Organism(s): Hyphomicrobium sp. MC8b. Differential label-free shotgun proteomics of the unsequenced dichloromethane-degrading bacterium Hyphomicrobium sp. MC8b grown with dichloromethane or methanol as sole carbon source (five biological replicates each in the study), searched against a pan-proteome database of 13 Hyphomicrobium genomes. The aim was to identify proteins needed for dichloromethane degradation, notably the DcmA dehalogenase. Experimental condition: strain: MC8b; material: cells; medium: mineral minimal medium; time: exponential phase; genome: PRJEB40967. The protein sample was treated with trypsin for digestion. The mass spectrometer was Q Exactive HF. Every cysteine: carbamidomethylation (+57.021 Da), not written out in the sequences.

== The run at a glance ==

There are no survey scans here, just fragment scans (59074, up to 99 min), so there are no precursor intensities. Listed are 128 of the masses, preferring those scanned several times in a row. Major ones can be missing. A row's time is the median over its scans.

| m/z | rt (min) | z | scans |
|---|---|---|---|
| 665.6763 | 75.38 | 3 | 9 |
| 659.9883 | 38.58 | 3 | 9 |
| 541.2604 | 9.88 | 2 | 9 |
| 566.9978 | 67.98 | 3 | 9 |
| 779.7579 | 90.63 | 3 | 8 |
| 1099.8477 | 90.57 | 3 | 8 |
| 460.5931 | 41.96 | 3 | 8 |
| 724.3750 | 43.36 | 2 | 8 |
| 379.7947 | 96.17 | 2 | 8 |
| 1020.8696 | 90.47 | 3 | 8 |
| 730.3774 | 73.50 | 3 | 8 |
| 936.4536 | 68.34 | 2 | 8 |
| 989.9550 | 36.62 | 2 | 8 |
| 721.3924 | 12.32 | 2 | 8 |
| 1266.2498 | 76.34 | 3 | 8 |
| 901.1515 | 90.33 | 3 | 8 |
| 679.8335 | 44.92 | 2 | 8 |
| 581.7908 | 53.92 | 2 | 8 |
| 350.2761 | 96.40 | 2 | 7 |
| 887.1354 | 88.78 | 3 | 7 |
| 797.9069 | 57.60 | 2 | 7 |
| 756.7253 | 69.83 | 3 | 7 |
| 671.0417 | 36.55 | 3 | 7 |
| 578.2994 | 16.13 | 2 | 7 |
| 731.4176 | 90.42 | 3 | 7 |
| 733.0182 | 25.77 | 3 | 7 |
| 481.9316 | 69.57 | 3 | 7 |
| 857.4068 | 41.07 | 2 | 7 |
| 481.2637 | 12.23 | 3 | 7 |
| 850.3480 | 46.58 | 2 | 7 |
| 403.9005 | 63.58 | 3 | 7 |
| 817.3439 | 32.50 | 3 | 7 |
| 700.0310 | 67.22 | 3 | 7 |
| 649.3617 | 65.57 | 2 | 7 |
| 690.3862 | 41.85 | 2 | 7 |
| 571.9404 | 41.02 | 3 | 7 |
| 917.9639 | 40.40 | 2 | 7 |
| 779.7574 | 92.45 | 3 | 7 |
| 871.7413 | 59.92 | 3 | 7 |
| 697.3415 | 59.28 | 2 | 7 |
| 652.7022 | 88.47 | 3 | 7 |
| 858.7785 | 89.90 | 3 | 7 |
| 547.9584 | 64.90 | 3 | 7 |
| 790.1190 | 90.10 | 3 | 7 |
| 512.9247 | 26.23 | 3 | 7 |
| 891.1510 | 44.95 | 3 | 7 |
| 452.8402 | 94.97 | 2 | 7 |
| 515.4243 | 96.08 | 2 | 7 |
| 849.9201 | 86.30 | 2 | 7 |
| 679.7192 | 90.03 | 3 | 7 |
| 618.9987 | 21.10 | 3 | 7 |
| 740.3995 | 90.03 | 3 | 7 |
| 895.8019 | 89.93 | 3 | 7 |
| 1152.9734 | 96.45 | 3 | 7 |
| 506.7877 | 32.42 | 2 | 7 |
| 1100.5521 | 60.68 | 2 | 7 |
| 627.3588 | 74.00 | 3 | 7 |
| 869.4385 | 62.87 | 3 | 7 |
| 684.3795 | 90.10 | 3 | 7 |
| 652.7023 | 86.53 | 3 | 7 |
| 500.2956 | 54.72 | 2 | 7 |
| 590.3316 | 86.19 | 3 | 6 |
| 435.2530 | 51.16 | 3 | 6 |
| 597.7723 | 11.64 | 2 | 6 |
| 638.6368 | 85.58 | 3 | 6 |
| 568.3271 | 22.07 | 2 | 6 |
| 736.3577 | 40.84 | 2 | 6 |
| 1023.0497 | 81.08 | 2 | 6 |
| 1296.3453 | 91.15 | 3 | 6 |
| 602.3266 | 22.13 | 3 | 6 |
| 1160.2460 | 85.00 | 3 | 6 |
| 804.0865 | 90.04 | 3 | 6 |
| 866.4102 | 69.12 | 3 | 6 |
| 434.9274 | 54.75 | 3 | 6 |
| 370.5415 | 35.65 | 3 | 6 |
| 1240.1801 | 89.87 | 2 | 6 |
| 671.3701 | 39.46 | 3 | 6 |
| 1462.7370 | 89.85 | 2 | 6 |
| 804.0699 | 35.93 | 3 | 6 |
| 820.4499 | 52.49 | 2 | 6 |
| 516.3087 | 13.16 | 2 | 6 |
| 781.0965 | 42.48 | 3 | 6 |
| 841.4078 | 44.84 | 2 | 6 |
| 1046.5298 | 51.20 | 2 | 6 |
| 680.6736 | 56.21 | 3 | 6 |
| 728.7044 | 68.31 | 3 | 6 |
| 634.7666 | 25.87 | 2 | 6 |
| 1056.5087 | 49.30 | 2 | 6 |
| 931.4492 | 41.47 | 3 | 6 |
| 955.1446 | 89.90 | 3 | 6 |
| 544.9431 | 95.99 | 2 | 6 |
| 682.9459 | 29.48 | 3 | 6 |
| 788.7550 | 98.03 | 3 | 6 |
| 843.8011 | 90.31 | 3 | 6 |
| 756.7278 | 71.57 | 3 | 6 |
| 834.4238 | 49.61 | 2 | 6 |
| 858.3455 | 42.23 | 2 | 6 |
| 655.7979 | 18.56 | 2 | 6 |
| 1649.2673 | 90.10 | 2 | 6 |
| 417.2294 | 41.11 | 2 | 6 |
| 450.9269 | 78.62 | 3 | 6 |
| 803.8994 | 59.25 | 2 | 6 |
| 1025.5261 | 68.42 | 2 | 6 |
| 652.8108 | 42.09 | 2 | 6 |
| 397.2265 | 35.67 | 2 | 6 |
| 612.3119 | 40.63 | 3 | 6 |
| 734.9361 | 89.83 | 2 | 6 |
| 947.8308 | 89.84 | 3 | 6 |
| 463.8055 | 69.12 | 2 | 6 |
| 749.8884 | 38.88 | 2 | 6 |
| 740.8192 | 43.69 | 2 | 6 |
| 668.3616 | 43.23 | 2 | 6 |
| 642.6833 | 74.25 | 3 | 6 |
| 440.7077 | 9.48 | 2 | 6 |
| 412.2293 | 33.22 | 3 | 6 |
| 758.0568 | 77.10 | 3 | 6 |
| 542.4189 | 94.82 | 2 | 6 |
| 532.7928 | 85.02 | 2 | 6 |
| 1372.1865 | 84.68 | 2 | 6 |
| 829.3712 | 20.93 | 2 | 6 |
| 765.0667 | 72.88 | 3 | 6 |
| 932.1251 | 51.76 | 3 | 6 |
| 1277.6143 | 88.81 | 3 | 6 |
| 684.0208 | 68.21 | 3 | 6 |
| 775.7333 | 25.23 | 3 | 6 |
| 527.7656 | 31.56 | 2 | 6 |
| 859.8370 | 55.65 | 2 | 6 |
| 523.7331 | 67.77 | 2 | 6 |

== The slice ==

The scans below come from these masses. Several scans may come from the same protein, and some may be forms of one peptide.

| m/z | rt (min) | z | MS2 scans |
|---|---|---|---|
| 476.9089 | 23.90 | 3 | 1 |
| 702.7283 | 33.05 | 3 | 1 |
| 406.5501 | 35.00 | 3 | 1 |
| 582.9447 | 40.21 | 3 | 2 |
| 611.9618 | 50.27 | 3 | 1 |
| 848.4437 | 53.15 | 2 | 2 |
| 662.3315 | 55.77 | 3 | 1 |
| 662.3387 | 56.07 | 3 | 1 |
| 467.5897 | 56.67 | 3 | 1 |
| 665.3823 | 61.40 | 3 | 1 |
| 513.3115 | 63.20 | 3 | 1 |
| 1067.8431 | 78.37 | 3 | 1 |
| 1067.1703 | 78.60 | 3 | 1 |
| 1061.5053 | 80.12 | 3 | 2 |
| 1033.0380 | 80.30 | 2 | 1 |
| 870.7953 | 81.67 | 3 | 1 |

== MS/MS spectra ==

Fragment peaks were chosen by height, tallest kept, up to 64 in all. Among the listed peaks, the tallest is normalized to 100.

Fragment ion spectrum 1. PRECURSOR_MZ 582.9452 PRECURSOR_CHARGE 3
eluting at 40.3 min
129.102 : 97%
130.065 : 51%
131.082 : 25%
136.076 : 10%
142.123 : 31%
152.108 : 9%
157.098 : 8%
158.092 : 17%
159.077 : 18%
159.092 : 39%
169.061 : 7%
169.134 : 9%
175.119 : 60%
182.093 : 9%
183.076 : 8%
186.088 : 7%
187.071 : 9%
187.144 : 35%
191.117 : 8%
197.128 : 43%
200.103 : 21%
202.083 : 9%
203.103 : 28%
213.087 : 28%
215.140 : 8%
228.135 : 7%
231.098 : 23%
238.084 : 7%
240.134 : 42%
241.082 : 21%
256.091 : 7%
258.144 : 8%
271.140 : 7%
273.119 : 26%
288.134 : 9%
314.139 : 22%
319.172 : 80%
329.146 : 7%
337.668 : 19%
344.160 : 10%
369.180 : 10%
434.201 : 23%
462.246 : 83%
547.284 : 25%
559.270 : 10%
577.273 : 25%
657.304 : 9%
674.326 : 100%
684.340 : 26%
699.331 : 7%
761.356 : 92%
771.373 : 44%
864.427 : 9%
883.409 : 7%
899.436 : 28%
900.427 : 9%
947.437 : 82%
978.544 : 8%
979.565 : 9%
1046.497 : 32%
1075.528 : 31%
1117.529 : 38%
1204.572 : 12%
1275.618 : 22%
Candidate peptides: none found

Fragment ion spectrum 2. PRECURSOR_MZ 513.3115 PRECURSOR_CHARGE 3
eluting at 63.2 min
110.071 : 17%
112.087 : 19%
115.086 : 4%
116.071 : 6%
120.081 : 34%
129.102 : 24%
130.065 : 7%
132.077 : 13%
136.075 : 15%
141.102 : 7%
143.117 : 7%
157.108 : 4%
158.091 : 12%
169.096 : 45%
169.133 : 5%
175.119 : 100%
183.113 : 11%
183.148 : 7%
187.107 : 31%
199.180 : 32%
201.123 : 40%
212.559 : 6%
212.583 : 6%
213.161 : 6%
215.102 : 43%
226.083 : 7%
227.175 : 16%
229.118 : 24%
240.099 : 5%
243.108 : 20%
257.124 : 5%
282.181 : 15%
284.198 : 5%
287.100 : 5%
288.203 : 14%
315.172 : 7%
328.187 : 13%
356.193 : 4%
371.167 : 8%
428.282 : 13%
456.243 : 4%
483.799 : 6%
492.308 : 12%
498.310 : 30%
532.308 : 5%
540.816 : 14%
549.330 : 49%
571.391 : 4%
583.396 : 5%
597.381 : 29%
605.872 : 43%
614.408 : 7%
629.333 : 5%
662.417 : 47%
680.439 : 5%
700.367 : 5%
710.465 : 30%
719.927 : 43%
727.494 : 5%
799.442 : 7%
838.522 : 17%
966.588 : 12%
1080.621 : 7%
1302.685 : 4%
Candidate peptides:
- VDLLNQQLVALRR (very strong, 99%)
Source protein: Chemotaxis protein MotB (SAMN04488557_0840, A0A1I7MZD3, Hyphomicrobium facile)
Peak assignments:
  175.119 y1
  549.330 y9++
  662.417 y11++
  605.872 y10++
  215.102 b2
  719.927 y12++
  201.123 int. DL-CO
  199.180 int. LL-CO
  187.107 a2
  710.465 y6-NH3
  498.310 y4-NH3
  597.381 y5-NH3
  229.118 int. DL
  243.108 int. NQ
  112.087 imm(R-NH3)
  838.522 y7-NH3
  227.175 int. LL
  540.816 y9-NH3++
  428.282 y7++
  328.187 b3
  966.588 y8-NH3
  492.308 y8++
  158.091 y1-NH3
  371.167 int. NQQ
  1080.621 y9-NH3
  614.408 y5
  483.799 y8-NH3++
  213.161 int. LV
  727.494 y6
  284.198 int. LVA
  257.124 int. QQ
  456.243 int. DLLN
  157.108 y1-H2O
  356.193 int. LNQ

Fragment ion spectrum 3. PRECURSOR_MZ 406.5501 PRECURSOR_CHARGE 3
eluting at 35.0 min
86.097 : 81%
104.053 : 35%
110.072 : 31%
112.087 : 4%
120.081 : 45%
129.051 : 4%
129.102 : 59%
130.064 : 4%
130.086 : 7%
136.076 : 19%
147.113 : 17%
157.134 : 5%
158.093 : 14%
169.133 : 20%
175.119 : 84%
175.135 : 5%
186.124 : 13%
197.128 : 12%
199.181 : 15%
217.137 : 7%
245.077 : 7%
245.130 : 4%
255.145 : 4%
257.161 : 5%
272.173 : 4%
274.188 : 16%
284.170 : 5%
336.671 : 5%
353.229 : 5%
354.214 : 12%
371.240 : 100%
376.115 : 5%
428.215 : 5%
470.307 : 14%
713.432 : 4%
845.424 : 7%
Candidate peptides:
- MLKDEMVPVR (very strong, 99%)
Source protein: a variant or close relative of WD domain-containing protein, G-beta repeat-containing protein (SAMN04488557_3105, A0A1I7NRT6, Hyphomicrobium facile)
Peak assignments:
  371.240 y3
  175.119 y1
  86.097 imm(L/I)
  104.053 imm(M)
  169.133 int. VP-CO
  274.188 y2
  158.093 y1-NH3
  470.307 y4
  186.124 y3++
  354.214 y3-NH3
  197.128 int. VP
  217.137 a2
  845.424 y7
  245.077 int. DE
  257.161 y2-NH3
  353.229 y3-H2O
  376.115 int. DEM
  112.087 imm(R-NH3)
  245.130 b2

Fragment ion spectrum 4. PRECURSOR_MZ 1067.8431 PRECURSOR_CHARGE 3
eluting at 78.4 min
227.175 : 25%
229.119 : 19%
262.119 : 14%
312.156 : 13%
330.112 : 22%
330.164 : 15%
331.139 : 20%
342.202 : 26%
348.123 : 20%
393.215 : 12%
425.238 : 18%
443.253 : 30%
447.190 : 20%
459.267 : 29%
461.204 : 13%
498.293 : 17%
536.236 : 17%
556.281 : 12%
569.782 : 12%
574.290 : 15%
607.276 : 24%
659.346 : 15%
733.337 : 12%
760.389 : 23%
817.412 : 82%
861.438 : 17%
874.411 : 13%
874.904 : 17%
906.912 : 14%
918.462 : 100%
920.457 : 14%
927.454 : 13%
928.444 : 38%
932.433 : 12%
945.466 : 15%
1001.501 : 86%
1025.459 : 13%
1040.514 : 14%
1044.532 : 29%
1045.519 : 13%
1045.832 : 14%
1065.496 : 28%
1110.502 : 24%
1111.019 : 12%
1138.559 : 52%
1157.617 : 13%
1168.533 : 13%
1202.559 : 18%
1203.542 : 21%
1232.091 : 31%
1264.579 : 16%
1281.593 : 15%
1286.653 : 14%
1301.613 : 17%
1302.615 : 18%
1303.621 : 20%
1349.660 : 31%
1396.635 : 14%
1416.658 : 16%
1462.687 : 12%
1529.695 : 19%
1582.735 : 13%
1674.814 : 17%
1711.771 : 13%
Candidate peptides:
- LIDTMVKDGLWDAFNNYHM[Oxidation]GTTAENVAR picked at isotope +3 (strong, 85%)
- something unlisted (very weak, 15%)
Peak assignments:
  918.462 y9
  1001.501 y10-CH4SO
  1138.559 y11-CH4SO
  443.253 b4
  459.267 y4
  1065.496 y10
  342.202 b3
  227.175 b2
  760.389 y7
  330.112 int. DTM-H2O
  1303.621 y12-CH4SO M+2
  447.190 int. DTMV
  348.123 int. DTM
  1202.559 y11
  1302.615 y12-CH4SO M+1
  425.238 b4-H2O
  861.438 y8
  1301.613 y12-CH4SO
  659.346 y6
  574.290 b5
  330.164 int. IDT
  312.156 int. IDT-H2O
  461.204 int. IDTM
  556.281 b5-H2O

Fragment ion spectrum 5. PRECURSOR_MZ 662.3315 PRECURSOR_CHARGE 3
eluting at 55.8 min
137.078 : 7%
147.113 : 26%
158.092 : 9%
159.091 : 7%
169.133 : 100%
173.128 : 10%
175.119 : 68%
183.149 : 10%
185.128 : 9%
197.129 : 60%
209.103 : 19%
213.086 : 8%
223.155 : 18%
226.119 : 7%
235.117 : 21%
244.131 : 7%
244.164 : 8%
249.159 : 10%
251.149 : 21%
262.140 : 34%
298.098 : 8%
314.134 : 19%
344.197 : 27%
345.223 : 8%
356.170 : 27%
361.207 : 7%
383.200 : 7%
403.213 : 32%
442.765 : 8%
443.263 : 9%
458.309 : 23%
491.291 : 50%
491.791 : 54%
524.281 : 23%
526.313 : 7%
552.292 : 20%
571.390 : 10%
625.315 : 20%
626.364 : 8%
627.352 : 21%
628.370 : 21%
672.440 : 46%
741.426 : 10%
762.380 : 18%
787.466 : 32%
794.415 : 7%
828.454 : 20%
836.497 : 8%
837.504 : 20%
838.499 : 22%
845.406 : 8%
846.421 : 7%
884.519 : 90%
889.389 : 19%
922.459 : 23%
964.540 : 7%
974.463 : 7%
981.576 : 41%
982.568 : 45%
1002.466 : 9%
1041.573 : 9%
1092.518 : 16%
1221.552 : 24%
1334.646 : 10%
Candidate peptides:
- VPVFAHLEGICHTYVDK (strong, 90%)
Source protein: Gamma-glutamyl phosphate reductase (proA, A0A1I7MTP2, Hyphomicrobium facile)
Peak assignments:
  169.133 a2
  197.129 b2
  262.140 y2
  344.197 int. PVF
  356.170 int. FAH
  147.113 y1
  1221.552 y10
  524.281 y4
  625.315 y5
  552.292 int. PVFAH
  762.380 y6
  1092.518 y9
  1334.646 y11
  443.263 b4
  845.406 y14++
  361.207 y3
  244.131 y2-H2O

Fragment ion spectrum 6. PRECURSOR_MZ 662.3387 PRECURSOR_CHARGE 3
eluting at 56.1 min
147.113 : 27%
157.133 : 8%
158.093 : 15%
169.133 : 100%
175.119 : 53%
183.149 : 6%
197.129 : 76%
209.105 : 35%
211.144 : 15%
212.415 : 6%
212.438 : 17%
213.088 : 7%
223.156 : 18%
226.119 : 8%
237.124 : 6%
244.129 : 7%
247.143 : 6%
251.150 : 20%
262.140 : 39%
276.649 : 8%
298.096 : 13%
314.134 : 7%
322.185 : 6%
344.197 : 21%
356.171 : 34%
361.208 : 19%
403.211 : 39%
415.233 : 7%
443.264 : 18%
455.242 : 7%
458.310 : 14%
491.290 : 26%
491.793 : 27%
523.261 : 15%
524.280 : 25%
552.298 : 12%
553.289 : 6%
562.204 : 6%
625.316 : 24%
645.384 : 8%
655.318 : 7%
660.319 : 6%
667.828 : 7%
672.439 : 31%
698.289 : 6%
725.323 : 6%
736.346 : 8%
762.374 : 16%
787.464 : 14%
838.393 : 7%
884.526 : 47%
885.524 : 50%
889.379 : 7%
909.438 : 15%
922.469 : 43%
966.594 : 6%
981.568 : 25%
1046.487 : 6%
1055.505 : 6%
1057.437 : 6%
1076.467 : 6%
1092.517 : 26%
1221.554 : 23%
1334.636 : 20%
Same precursor as scan 5 and at about the same time. Shared peaks include scan 5's y2, y3, y4, y5, y6, y9, y10 and y11.
Candidate peptides:
- VPVFAHLEGICHTYVDK (very strong, 98%)
Source protein: Gamma-glutamyl phosphate reductase (proA, A0A1I7MTP2, Hyphomicrobium facile)
Peak assignments:
  169.133 a2
  197.129 b2
  262.140 y2
  356.171 int. FAH
  147.113 y1
  1092.517 y9
  524.280 y4
  625.316 y5
  1221.554 y10
  344.197 int. PVF
  1334.636 y11
  361.208 y3
  443.264 b4
  762.374 y6
  736.346 y12++
  667.828 y11++
  415.233 int. PVFA
  455.242 int. VFAH
  244.129 y2-H2O
  562.204 int. CHTY
  322.185 int. AHL

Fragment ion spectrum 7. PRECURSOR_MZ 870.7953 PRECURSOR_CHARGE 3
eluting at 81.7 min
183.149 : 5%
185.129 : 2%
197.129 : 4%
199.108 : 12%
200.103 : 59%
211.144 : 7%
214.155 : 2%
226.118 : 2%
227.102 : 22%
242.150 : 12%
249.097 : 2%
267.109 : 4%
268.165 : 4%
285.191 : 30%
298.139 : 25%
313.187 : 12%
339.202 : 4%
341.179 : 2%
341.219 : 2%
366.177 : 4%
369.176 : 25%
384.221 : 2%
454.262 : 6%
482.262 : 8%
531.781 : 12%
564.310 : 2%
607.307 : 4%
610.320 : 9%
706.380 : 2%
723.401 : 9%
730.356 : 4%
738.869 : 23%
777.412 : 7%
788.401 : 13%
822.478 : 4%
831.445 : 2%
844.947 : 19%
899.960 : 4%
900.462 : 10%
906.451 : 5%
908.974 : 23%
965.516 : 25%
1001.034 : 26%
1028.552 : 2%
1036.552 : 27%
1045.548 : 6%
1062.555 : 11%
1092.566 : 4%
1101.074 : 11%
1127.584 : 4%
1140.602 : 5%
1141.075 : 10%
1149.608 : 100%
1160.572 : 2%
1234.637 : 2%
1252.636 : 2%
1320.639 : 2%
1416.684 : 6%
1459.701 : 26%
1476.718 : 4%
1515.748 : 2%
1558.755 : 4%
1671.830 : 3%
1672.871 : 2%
Candidate peptides:
- AAGLPEAS[Formyl]IQLVPTTDREAVGAM[Oxidation]LR (very weak, 20%)
- AAGLPEASIQLVPT[Formyl]TDREAVGAM[Oxidation]LR (very weak, 10%)
- AAGLPEASIQLVPTT[Formyl]DREAVGAM[Oxidation]LR (very weak, 5%)
- something unlisted (moderate, 65%)
Source protein: Gamma-glutamyl phosphate reductase (proA, A0A1I7MTP2, Hyphomicrobium facile), if the peptide is right
Peak assignments (best match):
  1149.608 y21++
  200.103 b3
  1036.552 y19++
  1001.034 y18++
  242.150 int. AGL
  313.187 b4
  1101.074 y20++
  1062.555 b11-NH3
  1141.075 y21-NH3++
  610.320 b7
  1140.602 y21-H2O++
  268.165 int. GLP
  1092.566 y20-NH3++
  339.202 int. AGLP
  1234.637 y11
  341.219 int. QLV

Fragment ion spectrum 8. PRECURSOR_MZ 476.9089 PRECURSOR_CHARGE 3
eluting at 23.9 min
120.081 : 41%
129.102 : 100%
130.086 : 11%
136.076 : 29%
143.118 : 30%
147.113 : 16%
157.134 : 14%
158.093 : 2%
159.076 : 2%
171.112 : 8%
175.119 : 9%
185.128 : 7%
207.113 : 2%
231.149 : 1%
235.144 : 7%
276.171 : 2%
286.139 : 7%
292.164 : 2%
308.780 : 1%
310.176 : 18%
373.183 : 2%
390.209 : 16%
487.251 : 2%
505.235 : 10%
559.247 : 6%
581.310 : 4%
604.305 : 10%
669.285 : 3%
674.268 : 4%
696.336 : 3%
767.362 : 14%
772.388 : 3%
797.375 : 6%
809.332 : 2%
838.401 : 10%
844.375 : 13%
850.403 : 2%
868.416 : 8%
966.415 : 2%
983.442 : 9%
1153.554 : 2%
Candidate peptides:
- FKGLDATDRDYK (very strong, 99%)
Peak assignments:
  129.102 y1-H2O
  120.081 imm(F)
  136.076 imm(Y)
  310.176 y2
  147.113 y1
  130.086 y1-NH3
  983.442 y8
  868.416 y7
  286.139 int. GLD
  797.375 y6
  581.310 y4
  696.336 y5
  373.183 int. TDR
  1153.554 y10
  292.164 y2-H2O
  966.415 y8-NH3
  276.171 b2
  158.093 b3-H2O++
  850.403 y7-H2O
Probably mixed in: IAYVDQSR (2+, m/z 476.25): y1 175.119, b2 185.128, y3 390.209, y4 505.235, y5 604.305, y7 838.401

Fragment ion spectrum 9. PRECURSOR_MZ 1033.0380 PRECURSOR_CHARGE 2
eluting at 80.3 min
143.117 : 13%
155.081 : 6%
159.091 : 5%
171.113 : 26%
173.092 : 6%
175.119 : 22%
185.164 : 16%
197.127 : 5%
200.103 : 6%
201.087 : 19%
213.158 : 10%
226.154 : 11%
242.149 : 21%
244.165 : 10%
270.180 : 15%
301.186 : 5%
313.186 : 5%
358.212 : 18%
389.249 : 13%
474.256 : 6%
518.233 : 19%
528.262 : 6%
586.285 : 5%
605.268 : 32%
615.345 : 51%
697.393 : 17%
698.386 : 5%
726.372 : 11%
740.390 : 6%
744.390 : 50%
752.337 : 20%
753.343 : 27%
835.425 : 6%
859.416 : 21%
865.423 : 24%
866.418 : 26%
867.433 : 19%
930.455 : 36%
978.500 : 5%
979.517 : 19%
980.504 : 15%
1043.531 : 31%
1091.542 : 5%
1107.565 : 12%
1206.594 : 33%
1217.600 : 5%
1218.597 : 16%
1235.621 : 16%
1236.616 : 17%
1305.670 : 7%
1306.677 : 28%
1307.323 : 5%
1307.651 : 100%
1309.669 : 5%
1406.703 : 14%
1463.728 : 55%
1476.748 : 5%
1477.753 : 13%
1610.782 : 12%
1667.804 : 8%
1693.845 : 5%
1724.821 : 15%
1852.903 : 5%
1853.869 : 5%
Candidate peptides:
- VLGAGGFGVTYLADEPELTR (very strong, 99%)
Source protein: WD domain-containing protein, G-beta repeat-containing protein (SAMN04488557_3105, A0A1I7NRT6, Hyphomicrobium facile)
Peak assignments:
  1307.651 y11
  1463.728 y13
  615.345 y5
  744.390 y6
  930.455 y8
  1206.594 y10
  1043.531 y9
  171.113 int. LG
  175.119 y1
  242.149 int. LGA
  859.416 y7
  185.164 a2
  1724.821 y16
  270.180 b3
  1406.703 y12
  143.117 int. LG-CO
  389.249 y3
  1610.782 y14
  726.372 y6-H2O
  213.158 b2
  1667.804 y15
  1852.903 y18

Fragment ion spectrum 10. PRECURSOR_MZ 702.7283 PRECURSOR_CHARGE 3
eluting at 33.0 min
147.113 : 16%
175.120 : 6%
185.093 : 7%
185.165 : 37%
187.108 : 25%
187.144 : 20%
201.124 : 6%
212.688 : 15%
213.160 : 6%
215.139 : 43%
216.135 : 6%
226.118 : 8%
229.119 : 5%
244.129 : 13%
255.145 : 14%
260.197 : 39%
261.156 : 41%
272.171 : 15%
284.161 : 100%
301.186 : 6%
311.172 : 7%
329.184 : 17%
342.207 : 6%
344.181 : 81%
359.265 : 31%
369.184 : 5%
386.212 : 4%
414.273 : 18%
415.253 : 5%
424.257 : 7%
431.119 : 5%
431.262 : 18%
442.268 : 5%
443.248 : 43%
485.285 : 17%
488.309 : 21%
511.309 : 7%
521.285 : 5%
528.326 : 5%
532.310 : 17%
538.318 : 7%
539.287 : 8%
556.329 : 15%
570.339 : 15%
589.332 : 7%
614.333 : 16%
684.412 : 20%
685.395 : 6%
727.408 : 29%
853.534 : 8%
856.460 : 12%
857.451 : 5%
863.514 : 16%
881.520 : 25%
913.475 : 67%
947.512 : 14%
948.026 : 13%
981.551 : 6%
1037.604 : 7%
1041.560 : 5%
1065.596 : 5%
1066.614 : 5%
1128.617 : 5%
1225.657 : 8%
Candidate peptides:
- IVNSRPLTPSKGELEVNPR (very strong, 99%)
Source protein: Ribosomal RNA small subunit methyltransferase H (rsmH, A0A1I7MU35, Hyphomicrobium facile)
Peak assignments:
  913.475 y8
  185.165 a2
  727.408 y6
  881.520 b8
  485.285 y4
  863.514 b8-H2O
  614.333 y5
  272.171 y2
  570.339 b5
  255.145 y2-NH3
  947.512 y17++
  856.460 y7
  1225.657 y11
  311.172 int. VNP
  213.160 b2
  175.120 y1
  1065.596 b10
  369.184 y3-NH3
  1041.560 y9
  521.285 y9++
  1128.617 y10
  386.212 y3

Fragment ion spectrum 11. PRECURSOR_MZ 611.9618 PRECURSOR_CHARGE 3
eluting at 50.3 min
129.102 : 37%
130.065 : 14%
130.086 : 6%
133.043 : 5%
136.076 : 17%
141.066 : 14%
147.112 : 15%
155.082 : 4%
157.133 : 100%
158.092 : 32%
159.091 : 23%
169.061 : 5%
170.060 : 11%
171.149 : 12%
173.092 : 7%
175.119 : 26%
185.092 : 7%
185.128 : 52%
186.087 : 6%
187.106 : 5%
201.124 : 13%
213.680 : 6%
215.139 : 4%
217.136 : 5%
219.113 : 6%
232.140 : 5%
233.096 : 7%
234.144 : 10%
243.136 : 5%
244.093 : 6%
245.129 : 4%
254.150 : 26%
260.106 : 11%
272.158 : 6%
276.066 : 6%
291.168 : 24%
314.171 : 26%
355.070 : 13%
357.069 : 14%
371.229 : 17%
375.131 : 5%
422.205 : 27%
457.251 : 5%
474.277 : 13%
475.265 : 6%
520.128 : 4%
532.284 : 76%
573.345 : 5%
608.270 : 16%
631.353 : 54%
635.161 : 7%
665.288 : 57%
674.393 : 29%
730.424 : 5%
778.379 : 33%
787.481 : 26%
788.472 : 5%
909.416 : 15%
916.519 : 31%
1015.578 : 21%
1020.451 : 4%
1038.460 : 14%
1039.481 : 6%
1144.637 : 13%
Candidate peptides: unknown
Some peaks fit a peptide that may have been co-isolated: AIEMLGGEMGSK (2+, m/z 611.79): y1 147.112, b2 185.128, y2 234.144, y3 291.168, b3 314.171, y4 422.205, y6 608.270, y7 665.288, y8 778.379, y9 909.416, y10 1038.460

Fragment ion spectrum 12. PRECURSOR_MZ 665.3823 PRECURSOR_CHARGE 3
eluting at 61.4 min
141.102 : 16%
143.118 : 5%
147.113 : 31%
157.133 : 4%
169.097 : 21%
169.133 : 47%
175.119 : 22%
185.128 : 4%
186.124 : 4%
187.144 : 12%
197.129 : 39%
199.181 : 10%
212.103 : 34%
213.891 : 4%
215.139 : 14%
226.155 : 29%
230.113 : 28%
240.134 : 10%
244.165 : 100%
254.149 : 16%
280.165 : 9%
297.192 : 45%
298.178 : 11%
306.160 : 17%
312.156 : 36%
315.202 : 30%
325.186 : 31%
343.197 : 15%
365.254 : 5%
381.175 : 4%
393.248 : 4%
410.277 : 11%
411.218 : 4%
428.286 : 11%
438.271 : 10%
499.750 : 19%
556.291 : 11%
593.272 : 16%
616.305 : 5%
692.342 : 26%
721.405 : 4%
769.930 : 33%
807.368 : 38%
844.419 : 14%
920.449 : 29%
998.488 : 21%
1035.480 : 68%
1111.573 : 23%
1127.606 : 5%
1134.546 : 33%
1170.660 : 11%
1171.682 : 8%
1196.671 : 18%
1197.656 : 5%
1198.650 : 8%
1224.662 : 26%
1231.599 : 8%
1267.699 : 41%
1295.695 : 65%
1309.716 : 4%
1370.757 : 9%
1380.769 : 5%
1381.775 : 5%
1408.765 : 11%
Candidate peptides: not identified
Some peaks fit a peptide that may have been co-isolated: VPVDIDVASEMR (2+, m/z 665.84): y1 175.119, b2 197.129, y2 306.160, y5 593.272, y6 692.342, y7 807.368, y8 920.449, y9 1035.480, y10 1134.546, y11 1231.599

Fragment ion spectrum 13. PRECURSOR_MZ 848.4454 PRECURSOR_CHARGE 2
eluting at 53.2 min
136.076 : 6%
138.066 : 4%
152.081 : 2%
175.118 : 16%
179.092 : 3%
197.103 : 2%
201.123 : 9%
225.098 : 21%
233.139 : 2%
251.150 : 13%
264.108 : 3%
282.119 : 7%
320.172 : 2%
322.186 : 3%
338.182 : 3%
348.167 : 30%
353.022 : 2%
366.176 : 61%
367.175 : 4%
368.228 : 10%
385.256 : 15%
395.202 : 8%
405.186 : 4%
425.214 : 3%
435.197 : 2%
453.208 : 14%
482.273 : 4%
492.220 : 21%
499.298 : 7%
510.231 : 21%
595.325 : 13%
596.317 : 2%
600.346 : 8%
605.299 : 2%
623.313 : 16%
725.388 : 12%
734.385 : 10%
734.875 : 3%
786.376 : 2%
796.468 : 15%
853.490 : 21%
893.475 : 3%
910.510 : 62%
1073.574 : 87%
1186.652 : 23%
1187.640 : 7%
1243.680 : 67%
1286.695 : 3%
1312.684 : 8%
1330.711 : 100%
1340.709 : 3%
Candidate peptides:
- DLHSGIYGGPVTNPIR (very strong, 99%)
Source protein: Peptidase M20 dimerisation domain-containing protein (HYPDE_28503, N0BB82, Hyphomicrobium denitrificans)
Peak assignments:
  1330.711 y13
  1073.574 y10
  1243.680 y12
  910.510 y9
  366.176 b3
  348.167 b3-H2O
  1186.652 y11
  510.231 b5
  225.098 int. HS
  492.220 b5-H2O
  853.490 y8
  623.313 b6
  175.118 y1
  385.256 y3
  796.468 y7
  453.208 b4
  251.150 int. LH
  725.388 y14-H2O++
  734.385 y14++
  368.228 y3-NH3
  201.123 a2
  600.346 y5
  395.202 int. LHSG
  282.119 int. HSG
  499.298 y4
  136.076 imm(Y)
  482.273 y4-NH3
  264.108 int. HSG-H2O
  893.475 y9-NH3
  425.214 a4
  338.182 a3
  197.103 int. HS-CO
  605.299 b6-H2O
  786.376 b7
  435.197 b4-H2O

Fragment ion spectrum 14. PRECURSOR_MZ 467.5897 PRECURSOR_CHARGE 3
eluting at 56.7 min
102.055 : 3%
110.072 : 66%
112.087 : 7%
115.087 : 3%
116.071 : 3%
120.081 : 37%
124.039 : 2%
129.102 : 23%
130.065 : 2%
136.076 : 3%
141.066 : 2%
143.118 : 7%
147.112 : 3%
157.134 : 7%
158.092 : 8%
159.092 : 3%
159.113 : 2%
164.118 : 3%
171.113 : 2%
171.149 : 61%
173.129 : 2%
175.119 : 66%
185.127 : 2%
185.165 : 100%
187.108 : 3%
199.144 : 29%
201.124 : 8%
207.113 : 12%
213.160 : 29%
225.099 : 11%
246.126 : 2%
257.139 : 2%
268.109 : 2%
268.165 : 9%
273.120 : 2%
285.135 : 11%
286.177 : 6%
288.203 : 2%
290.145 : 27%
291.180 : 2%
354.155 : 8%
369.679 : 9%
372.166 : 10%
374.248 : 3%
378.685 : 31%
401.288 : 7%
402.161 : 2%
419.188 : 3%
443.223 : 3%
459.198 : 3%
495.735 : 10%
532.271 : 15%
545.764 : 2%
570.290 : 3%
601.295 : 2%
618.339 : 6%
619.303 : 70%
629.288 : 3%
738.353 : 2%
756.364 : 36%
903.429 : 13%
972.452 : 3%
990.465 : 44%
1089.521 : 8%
Candidate peptides:
- LVVVSFHSLEDR (very strong, 99%)
Source protein: Ribosomal RNA small subunit methyltransferase H (rsmH, A0A1I7MU35, Hyphomicrobium facile)
Peak assignments:
  185.165 a2
  619.303 y5
  175.119 y1
  110.072 imm(H)
  171.149 int. VV-CO
  990.465 y8
  120.081 imm(F)
  756.364 y6
  378.685 y6++
  199.144 int. VV
  213.160 b2
  290.145 y2
  532.271 y4
  903.429 y7
  285.135 int. FH
  225.099 int. HS
  495.735 y8++
  372.166 int. SFH
  268.165 int. VVS-H2O
  369.679 y6-H2O++
  1089.521 y9
  201.124 int. SL
  158.092 y1-NH3
  354.155 int. SFH-H2O
  112.087 imm(R-NH3)
  286.177 int. VVS
  187.108 int. VS
  102.055 imm(E)
  419.188 y3
  459.198 int. SFHS
  972.452 y8-H2O
  159.113 int. VS-CO
  257.139 int. FH-CO
  173.129 int. SL-CO
  273.120 y2-NH3
  738.353 y6-H2O
  402.161 y3-NH3
  601.295 y5-H2O

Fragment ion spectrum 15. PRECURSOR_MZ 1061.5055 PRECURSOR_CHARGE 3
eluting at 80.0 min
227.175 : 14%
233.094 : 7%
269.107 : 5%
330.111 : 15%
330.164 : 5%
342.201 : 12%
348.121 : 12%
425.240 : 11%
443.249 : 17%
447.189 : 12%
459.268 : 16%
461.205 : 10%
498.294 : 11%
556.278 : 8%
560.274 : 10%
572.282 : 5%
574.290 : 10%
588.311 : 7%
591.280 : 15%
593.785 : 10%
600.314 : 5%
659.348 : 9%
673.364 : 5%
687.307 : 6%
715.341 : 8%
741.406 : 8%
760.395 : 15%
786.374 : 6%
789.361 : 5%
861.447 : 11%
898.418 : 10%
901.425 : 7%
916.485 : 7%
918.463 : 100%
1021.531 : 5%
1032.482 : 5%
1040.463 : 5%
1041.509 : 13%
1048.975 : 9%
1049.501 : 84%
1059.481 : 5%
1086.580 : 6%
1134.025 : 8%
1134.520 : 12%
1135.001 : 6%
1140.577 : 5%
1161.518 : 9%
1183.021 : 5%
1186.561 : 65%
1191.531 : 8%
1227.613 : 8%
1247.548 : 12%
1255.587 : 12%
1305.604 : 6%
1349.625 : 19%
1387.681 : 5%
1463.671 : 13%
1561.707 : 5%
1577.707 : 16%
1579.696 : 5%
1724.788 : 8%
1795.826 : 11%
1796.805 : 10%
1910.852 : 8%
Candidate peptides:
- LIDTMVKDGLWDAFNNYHMGTTAENVAR (very strong, 99%)
Peak assignments:
  918.463 y9
  1049.501 y10
  1186.561 y11
  1349.625 y12
  443.249 b4
  459.268 y4
  1577.707 y14
  760.395 y7
  330.111 int. DTM-H2O
  227.175 b2
  1463.671 y13
  342.201 b3
  348.121 int. DTM
  1134.520 y20++ M+1
  1255.587 y22++
  447.189 int. DTMV
  861.447 y8
  1795.826 y16
  425.240 b4-H2O
  574.290 b5
  461.205 int. IDTM
  593.785 y11++
  898.418 y16++
  659.348 y6
  1048.975 y18++
  1161.518 b20++
  1724.788 y15
  556.278 b5-H2O
  1191.531 y21++
  1910.852 y17
  1134.025 y20++
  916.485 b8
  901.425 y9-NH3
  233.094 int. TM
  588.311 y5
  1086.580 b10
  269.107 int. HM
  330.164 int. IDT
  1183.021 y21-NH3++
  789.361 y14++
  673.364 b6
  1040.463 y18-NH3++
  1387.681 b12
  1032.482 y10-NH3

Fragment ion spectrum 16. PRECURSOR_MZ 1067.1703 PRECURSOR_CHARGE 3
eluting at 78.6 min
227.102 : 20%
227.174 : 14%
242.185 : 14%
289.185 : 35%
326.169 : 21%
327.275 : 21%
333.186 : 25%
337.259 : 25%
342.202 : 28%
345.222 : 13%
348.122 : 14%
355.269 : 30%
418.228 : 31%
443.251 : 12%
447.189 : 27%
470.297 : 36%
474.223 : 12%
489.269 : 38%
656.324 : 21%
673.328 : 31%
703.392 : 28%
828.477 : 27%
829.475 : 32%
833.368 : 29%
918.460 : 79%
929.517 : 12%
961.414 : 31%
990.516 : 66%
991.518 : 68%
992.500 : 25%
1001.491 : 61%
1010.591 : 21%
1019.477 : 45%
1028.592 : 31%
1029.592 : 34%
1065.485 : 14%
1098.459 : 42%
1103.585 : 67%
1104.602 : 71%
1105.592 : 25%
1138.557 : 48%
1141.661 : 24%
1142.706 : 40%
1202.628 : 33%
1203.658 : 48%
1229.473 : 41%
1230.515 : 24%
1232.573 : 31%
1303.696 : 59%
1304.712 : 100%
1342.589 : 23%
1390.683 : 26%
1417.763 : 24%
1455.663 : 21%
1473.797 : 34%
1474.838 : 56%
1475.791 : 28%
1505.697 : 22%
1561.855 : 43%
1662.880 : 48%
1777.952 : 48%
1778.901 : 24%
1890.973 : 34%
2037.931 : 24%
Candidate peptides:
- LIDTMVKDGLWDAFNNYHM[Oxidation]GTTAENVAR picked at isotope +1 (weak, 40%)
- LIDTMVKDGLWDAFNN[Deamidated]YHM[Oxidation]GTTAENVAR (very weak, 10%)
- LIDTMVKDGLWDAFN[Deamidated]NYHM[Oxidation]GTTAENVAR (very weak, 5%)
- something unlisted (weak, 45%)
Peak assignments (best match):
  918.460 y9
  1001.491 y10-CH4SO
  1138.557 y11-CH4SO
  342.202 b3
  227.174 b2
  1065.485 y10
  345.222 y3
  443.251 b4

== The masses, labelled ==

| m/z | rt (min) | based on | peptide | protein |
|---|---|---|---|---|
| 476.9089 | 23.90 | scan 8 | FKGLDATDRDYK | - |
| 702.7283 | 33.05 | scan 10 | IVNSRPLTPSKGELEVNPR | rsmH |
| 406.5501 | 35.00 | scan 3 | MLKDEMVPVR | a variant or close relative of WD domain-containing protein, G-beta repeat-containing protein (A0A1I7NRT6) |
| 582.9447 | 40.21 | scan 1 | unknown | - |
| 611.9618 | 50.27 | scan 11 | unknown | - |
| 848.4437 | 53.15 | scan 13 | DLHSGIYGGPVTNPIR | Peptidase M20 dimerisation domain-containing protein (N0BB82) |
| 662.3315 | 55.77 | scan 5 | VPVFAHLEGICHTYVDK | proA |
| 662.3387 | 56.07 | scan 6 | VPVFAHLEGICHTYVDK | proA |
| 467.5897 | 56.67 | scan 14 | LVVVSFHSLEDR | rsmH |
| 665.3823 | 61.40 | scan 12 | unknown | - |
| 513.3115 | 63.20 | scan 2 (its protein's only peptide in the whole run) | VDLLNQQLVALRR | Chemotaxis protein MotB (A0A1I7MZD3) (rests on one peptide) |
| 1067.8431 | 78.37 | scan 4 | LIDTMVKDGLWDAFNNYHM[Oxidation]GTTAENVAR picked at isotope +3 | - |
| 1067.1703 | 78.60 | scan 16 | LIDTMVKDGLWDAFNNYHM[Oxidation]GTTAENVAR picked at isotope +1 (only a guess) | - |
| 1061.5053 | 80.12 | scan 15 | LIDTMVKDGLWDAFNNYHMGTTAENVAR | - |
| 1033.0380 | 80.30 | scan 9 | VLGAGGFGVTYLADEPELTR | WD domain-containing protein, G-beta repeat-containing protein (A0A1I7NRT6) |
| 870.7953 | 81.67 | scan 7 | AAGLPEAS[Formyl]IQLVPTTDREAVGAM[Oxidation]LR (only a guess) | proA, if the peptide is right |

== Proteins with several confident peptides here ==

- Scans 3 and 9: 2 peptides of WD domain-containing protein, G-beta repeat-containing protein (SAMN04488557_3105, A0A1I7NRT6, Hyphomicrobium facile) or of its close relatives.
- Scans 10 and 14: 2 peptides of Ribosomal RNA small subunit methyltransferase H (rsmH, A0A1I7MU35, Hyphomicrobium facile). These scans cover residues 251-262 and 296-314 of its 344 residues.